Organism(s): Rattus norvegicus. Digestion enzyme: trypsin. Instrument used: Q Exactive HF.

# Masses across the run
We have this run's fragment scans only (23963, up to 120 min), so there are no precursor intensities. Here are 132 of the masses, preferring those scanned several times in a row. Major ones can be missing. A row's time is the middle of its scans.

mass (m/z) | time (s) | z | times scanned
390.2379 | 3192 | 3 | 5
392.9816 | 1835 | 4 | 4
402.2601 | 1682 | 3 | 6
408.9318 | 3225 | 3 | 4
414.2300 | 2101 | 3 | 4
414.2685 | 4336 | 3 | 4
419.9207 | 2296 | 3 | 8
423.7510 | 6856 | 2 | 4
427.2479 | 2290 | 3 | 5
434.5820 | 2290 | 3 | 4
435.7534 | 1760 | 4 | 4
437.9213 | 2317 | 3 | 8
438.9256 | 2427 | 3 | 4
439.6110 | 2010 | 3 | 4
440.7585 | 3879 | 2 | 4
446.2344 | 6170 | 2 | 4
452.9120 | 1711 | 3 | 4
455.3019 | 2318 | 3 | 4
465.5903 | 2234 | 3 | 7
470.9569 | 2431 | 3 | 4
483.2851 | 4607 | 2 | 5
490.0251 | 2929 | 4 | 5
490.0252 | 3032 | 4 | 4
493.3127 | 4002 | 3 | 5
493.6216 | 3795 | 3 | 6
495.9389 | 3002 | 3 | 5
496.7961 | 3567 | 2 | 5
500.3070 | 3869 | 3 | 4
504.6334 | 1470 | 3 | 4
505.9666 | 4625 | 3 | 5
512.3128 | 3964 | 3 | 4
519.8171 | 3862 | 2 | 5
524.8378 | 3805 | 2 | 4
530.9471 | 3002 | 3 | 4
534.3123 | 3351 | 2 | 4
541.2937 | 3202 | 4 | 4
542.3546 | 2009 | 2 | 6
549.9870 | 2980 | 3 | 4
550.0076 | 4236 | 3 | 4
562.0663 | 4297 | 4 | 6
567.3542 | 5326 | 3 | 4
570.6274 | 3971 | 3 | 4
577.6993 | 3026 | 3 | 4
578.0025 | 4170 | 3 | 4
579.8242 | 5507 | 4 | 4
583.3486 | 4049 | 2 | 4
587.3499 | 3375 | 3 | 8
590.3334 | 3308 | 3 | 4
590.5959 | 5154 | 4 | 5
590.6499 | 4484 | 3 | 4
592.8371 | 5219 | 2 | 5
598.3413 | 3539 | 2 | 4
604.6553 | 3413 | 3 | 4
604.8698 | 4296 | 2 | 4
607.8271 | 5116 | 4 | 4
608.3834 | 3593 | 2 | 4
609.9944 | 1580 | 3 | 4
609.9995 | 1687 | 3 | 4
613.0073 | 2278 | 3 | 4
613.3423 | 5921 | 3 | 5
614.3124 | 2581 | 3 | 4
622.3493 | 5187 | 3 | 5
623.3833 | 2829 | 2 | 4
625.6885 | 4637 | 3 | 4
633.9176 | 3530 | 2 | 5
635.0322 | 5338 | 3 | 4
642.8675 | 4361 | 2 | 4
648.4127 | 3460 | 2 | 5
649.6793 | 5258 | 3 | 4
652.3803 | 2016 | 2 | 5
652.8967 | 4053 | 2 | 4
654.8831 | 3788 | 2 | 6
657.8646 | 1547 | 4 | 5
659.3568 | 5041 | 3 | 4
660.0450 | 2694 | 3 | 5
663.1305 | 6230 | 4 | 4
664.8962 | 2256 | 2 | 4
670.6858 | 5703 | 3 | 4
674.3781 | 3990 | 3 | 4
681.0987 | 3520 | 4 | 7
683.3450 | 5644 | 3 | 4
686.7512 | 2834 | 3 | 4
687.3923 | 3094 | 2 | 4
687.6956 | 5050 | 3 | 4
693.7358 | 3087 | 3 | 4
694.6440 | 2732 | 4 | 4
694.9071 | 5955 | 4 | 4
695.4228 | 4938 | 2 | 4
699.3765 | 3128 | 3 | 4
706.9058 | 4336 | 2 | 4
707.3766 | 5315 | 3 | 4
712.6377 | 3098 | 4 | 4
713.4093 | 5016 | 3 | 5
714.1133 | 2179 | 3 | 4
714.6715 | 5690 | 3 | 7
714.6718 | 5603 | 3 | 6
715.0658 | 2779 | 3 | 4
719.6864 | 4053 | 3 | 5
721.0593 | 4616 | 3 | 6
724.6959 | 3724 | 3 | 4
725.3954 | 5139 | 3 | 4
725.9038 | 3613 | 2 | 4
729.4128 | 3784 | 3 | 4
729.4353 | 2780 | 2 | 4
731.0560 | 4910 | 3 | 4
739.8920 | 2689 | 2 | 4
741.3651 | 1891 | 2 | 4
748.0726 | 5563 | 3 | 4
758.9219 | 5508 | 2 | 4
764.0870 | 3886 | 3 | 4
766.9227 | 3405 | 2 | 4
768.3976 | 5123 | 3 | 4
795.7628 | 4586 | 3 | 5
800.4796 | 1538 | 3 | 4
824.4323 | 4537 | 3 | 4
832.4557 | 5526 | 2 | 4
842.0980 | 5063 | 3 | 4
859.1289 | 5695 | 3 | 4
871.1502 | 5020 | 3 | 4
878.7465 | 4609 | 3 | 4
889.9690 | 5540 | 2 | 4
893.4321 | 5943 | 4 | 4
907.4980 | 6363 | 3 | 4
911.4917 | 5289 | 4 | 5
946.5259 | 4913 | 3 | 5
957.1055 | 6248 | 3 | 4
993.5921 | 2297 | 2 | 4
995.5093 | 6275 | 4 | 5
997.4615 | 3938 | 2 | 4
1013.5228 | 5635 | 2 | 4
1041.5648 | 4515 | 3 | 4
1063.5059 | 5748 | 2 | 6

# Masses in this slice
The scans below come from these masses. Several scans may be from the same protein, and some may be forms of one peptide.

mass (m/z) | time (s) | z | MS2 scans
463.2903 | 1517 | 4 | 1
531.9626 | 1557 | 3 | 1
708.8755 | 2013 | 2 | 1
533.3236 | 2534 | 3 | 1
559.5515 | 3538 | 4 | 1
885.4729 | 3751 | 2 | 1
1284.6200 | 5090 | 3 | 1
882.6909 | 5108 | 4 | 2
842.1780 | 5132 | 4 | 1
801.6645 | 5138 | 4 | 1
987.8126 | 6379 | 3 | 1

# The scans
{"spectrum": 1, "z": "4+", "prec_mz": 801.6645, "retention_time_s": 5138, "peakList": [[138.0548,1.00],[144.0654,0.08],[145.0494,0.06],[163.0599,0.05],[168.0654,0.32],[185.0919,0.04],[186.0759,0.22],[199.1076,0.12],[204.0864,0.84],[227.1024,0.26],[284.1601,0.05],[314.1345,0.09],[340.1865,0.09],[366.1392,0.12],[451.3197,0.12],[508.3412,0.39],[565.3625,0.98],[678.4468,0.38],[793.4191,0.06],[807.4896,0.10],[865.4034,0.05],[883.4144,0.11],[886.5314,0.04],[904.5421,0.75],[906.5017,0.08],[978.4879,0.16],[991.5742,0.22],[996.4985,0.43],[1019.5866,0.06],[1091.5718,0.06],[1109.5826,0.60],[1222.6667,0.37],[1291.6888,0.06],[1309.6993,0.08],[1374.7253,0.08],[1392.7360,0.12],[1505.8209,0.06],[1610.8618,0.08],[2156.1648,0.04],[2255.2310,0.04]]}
Explained peaks: none made
Peptide call: unidentified

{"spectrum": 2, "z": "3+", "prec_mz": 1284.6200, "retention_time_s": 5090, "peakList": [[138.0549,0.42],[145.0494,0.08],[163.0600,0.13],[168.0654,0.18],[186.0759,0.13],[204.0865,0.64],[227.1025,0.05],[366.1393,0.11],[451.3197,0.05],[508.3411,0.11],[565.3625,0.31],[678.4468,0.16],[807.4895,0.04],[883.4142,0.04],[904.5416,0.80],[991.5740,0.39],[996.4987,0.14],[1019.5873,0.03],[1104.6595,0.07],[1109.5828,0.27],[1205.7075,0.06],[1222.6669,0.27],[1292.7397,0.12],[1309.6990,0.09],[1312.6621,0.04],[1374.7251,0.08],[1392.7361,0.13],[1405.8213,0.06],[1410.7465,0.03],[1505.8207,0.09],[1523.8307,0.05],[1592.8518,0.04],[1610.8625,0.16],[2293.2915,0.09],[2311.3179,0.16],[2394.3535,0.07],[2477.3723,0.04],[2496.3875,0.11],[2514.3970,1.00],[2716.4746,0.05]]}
Explained peaks: ox HexNAc fragment = 138.0549 | ox HexNAc-2H2O = 168.0654 | ox HexNAc-H2O = 186.0759 | ox HexNAc = 204.0865 | internal PE = 227.1025 | ox HexHexNAc = 366.1393 | y1 = 451.3197 | y2 = 508.3411 | y3 = 565.3625 | y4 = 678.4468 | y5 = 807.4895 | y6 = 904.5416 | y7 = 991.5740 | b6 = 1019.5873 | y8 = 1104.6595 | y9 = 1205.7075 | y10 = 1292.7397 | y11 = 1405.8213 | Y0 = 2311.3179 | Y1 = 2514.3970
Peptide call: [TMTpro]-N[Glycan:HexNAc2Hex7]C[Carbamidomethyl]TLLLSTLSPELGGK[TMTpro] (prob. 90%)

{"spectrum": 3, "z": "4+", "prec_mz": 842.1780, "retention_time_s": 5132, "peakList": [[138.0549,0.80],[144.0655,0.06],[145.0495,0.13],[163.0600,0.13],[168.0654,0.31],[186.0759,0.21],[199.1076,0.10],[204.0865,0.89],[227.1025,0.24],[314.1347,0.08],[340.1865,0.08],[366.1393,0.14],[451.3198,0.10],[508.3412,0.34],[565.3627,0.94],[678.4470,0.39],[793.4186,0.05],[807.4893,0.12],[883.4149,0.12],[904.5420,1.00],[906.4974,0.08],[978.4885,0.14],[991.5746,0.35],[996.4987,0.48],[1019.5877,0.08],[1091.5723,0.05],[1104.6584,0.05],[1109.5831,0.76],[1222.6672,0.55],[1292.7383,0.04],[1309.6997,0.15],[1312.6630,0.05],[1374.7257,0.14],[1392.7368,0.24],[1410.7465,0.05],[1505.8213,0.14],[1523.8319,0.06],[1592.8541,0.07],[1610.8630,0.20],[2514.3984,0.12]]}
Explained peaks: none made
Peptide call: unknown

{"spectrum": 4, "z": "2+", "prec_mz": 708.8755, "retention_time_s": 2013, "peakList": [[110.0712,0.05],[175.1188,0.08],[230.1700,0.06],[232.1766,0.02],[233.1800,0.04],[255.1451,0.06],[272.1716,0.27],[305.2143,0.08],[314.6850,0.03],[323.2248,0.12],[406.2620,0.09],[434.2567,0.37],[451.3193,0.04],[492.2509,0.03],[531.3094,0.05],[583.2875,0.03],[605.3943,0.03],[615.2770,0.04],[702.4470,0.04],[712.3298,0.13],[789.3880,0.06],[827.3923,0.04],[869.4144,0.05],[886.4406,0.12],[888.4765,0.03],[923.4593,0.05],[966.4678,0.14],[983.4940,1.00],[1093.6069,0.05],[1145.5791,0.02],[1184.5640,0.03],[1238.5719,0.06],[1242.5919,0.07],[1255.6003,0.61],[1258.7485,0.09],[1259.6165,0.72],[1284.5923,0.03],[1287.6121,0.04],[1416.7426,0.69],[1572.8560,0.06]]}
Explained peaks: y1 = 175.1188 | y2-NH3 = 255.1451 | y2 = 272.1716 | whole tag = 305.2143 | a1 = 406.2620 | b1 = 434.2567 | y8^2 = 492.2509 | b2 = 531.3094 | internal PPPYQ = 583.2875 | internal PPYQE = 615.2770 | internal PPPYQE = 712.3298 | y6 = 789.3880 | y7-NH3 = 869.4144 | y7 = 886.4406 | b5 = 888.4765 | y8-NH3 = 966.4678 | y8 = 983.4940 | b7 = 1145.5791 | precursor = 1416.7426
Peptide call: [TMTpro]-EPPPYQEPR (prob. 99%)

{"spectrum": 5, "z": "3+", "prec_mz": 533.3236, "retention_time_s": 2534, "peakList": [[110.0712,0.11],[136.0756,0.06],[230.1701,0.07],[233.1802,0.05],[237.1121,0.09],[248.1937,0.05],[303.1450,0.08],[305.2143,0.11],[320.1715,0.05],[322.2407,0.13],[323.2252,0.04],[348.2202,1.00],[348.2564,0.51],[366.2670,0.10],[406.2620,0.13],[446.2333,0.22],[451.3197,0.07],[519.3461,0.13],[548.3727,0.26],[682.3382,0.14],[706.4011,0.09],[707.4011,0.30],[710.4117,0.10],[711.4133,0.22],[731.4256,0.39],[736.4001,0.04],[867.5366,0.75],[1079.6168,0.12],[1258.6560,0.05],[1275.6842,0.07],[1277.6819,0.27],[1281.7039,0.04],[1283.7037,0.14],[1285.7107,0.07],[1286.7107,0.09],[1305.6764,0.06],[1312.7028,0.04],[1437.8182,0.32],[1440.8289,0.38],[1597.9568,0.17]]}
Explained peaks: imm(Y) = 136.0756 | whole tag = 305.2143 | b1 = 406.2620 | y1 = 451.3197 | b2 = 519.3461 | y2 = 548.3727 | b4 = 731.4256 | y4 = 867.5366 | y6 = 1079.6168 | precursor = 1597.9568
Peptide call: [TMTpro]-TIPDYRPK[TMTpro] (prob. 99%)

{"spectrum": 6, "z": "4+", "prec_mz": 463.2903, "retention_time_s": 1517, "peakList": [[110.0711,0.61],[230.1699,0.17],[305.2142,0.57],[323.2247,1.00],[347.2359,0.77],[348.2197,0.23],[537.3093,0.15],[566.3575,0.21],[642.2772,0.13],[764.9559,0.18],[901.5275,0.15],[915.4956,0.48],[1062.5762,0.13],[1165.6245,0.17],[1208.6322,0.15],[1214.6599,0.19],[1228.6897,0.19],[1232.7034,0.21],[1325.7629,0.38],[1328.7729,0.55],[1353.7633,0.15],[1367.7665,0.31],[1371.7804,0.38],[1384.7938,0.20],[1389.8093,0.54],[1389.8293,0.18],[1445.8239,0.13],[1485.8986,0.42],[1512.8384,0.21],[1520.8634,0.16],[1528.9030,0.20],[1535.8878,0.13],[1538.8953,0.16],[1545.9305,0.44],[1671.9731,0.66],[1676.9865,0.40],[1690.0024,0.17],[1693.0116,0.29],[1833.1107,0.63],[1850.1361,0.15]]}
Explained peaks: none made
Peptide call: unidentified

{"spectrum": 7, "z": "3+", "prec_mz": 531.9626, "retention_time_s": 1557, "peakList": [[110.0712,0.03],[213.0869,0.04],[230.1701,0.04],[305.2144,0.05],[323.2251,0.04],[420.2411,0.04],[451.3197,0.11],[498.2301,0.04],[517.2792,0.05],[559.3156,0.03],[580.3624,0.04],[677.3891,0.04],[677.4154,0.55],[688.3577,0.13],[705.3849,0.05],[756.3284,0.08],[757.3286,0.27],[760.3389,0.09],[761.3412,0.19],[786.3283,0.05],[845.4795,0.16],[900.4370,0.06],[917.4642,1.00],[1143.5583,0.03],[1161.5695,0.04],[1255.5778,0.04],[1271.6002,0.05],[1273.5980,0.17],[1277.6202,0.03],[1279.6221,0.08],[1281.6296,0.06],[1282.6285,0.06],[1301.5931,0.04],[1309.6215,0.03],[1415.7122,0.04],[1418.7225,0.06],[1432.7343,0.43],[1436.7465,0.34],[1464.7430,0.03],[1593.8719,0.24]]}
Explained peaks: internal PD = 213.0869 | whole tag = 305.2144 | b1 = 420.2411 | y1 = 451.3197 | internal REPD = 498.2301 | b2-NH3 = 559.3156 | y2 = 580.3624 | a3 = 677.3891 | y3 = 677.4154 | b3-NH3 = 688.3577 | b3 = 705.3849 | b5-NH3 = 900.4370 | b5 = 917.4642 | b7 = 1143.5583 | precursor = 1593.8719
Peptide call: [TMTpro]-DREPDPEK[TMTpro] (prob. 99%)

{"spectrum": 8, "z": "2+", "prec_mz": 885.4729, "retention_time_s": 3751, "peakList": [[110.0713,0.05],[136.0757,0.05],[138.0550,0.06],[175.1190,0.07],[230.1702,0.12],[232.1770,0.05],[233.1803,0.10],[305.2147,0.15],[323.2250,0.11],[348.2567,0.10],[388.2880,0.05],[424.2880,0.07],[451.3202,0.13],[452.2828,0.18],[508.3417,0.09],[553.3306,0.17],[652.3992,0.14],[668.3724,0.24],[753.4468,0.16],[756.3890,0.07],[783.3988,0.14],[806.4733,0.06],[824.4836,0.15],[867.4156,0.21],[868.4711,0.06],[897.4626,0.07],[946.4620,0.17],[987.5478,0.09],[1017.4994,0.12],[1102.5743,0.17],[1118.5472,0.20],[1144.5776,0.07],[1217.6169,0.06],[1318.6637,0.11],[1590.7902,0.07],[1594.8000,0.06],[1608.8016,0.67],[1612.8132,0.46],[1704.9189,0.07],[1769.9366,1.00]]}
Explained peaks: imm(Y) = 136.0757 | whole tag = 305.2147 | a1 = 424.2880 | y1 = 451.3202 | b1 = 452.2828 | y2 = 508.3417 | b2 = 553.3306 | b3 = 652.3992 | y3 = 668.3724 | b4 = 753.4468 | y4 = 783.3988 | b5-H2O = 806.4733 | b5 = 824.4836 | y5 = 946.4620 | b6 = 987.5478 | y6 = 1017.4994 | b7 = 1102.5743 | y7 = 1118.5472 | y8 = 1217.6169 | y9 = 1318.6637 | precursor = 1769.9366
Peptide call: [TMTpro]-FTVTAYDC[Carbamidomethyl]GK[TMTpro] (prob. 99%)

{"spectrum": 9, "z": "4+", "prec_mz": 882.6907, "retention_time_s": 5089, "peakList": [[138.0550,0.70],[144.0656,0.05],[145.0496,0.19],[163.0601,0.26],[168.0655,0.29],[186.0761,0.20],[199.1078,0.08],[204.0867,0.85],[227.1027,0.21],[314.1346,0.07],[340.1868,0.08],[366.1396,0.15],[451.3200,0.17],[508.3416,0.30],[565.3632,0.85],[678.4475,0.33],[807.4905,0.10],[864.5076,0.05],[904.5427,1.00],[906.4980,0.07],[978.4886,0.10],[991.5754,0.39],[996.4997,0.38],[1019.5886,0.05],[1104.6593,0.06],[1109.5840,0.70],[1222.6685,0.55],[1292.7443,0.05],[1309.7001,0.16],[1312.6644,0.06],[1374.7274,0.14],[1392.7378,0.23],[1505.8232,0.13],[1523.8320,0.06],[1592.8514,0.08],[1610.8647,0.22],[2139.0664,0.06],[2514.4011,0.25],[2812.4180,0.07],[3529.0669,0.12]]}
Explained peaks: none made
Peptide call: no peptide assigned

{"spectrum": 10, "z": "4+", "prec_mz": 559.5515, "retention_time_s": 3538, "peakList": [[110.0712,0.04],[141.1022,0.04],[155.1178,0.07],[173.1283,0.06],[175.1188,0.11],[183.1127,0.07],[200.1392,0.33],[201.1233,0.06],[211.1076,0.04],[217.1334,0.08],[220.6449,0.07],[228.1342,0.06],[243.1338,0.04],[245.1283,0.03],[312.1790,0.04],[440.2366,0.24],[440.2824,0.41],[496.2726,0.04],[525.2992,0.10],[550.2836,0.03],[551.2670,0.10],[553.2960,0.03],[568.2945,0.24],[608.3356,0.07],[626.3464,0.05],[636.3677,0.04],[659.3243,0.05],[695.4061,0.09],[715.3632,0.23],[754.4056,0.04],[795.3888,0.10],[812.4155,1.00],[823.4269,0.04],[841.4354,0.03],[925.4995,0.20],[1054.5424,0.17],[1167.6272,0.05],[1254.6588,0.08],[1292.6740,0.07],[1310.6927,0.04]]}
Explained peaks: imm(H) = 110.0712 | internal SL-CO = 173.1283 | y1 = 175.1188 | internal SL-H2O = 183.1127 | internal SL = 201.1233 | internal PF-CO = 217.1334 | internal LE = 243.1338 | internal PF = 245.1283 | y2 = 312.1790 | y4 = 440.2366 | y5-NH3 = 551.2670 | y5 = 568.2945 | b3 = 695.4061 | y6 = 715.3632 | y7-NH3 = 795.3888 | y7 = 812.4155 | y8 = 925.4995 | y9 = 1054.5424 | y10 = 1167.6272 | y11 = 1254.6588 | b9-H2O = 1292.6740 | b9 = 1310.6927
Peptide call: [TMTpro]-NLYGTQSLELPFQGAHR (prob. 99%)

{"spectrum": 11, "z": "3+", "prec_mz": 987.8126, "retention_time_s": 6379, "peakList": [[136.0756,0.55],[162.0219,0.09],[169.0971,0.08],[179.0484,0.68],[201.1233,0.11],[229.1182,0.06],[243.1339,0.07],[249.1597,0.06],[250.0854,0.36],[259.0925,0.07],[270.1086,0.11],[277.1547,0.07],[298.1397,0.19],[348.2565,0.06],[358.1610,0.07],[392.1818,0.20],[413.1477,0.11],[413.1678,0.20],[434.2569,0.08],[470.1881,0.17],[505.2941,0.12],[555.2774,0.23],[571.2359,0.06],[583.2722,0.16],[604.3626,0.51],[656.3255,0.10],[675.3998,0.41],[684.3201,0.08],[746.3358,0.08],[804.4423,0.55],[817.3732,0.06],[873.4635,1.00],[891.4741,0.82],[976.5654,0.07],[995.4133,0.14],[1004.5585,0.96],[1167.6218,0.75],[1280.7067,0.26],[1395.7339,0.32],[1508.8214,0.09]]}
Explained peaks: imm(Y) = 136.0756 | internal PA = 169.0971 | y1 = 179.0484 | internal SL = 201.1233 | internal LD = 229.1182 | internal LE = 243.1339 | internal LY-CO = 249.1597 | y2 = 250.0854 | internal EE = 259.0925 | internal LY = 277.1547 | internal PAE = 298.1397 | internal DLE = 358.1610 | internal YLD = 392.1818 | y3 = 413.1477 | internal PAED = 413.1678 | b1 = 434.2569 | internal PAEDG = 470.1881 | b2 = 505.2941 | internal PAEDGI = 583.2722 | b3 = 604.3626 | b4 = 675.3998 | b5 = 804.4423 | b6-H2O = 873.4635 | b6 = 891.4741 | a7 = 976.5654 | y9 = 995.4133 | b7 = 1004.5585 | b8 = 1167.6218 | b9 = 1280.7067 | b10 = 1395.7339 | b11 = 1508.8214
Peptide call: [TMTpro]-EAVAESLYLDLEEVTPAEDGIYAC[Carbamidomethyl] (prob. 99%)

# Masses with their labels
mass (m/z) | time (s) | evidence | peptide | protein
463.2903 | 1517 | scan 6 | unassigned | -
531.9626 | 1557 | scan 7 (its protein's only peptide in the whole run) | [TMTpro]-DREPDPEK[TMTpro] | Syt13 (rests on one peptide)
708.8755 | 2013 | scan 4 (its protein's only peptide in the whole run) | [TMTpro]-EPPPYQEPR | Ddr1 (rests on one peptide)
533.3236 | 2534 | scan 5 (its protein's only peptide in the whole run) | [TMTpro]-TIPDYRPK[TMTpro] | Galnt9 (rests on one peptide)
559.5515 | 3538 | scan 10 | [TMTpro]-NLYGTQSLELPFQGAHR | Mag
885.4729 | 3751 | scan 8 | [TMTpro]-FTVTAYDC[Carbamidomethyl]GK[TMTpro] | Clstn3
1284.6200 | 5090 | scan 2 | [TMTpro]-N[Glycan:HexNAc2Hex7]C[Carbamidomethyl]TLLLSTLSPELGGK[TMTpro] | Mag
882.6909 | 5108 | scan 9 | unassigned | -
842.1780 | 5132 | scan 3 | unassigned | -
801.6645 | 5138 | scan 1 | unassigned | -
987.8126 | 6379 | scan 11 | [TMTpro]-EAVAESLYLDLEEVTPAEDGIYAC[Carbamidomethyl] | Mag

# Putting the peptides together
- Scans 2, 10 and 11: 3 peptides of Myelin-associated glycoprotein (Mag, P07722). These scans cover residues 99-114, 282-305 and 492-508 of its 626 residues.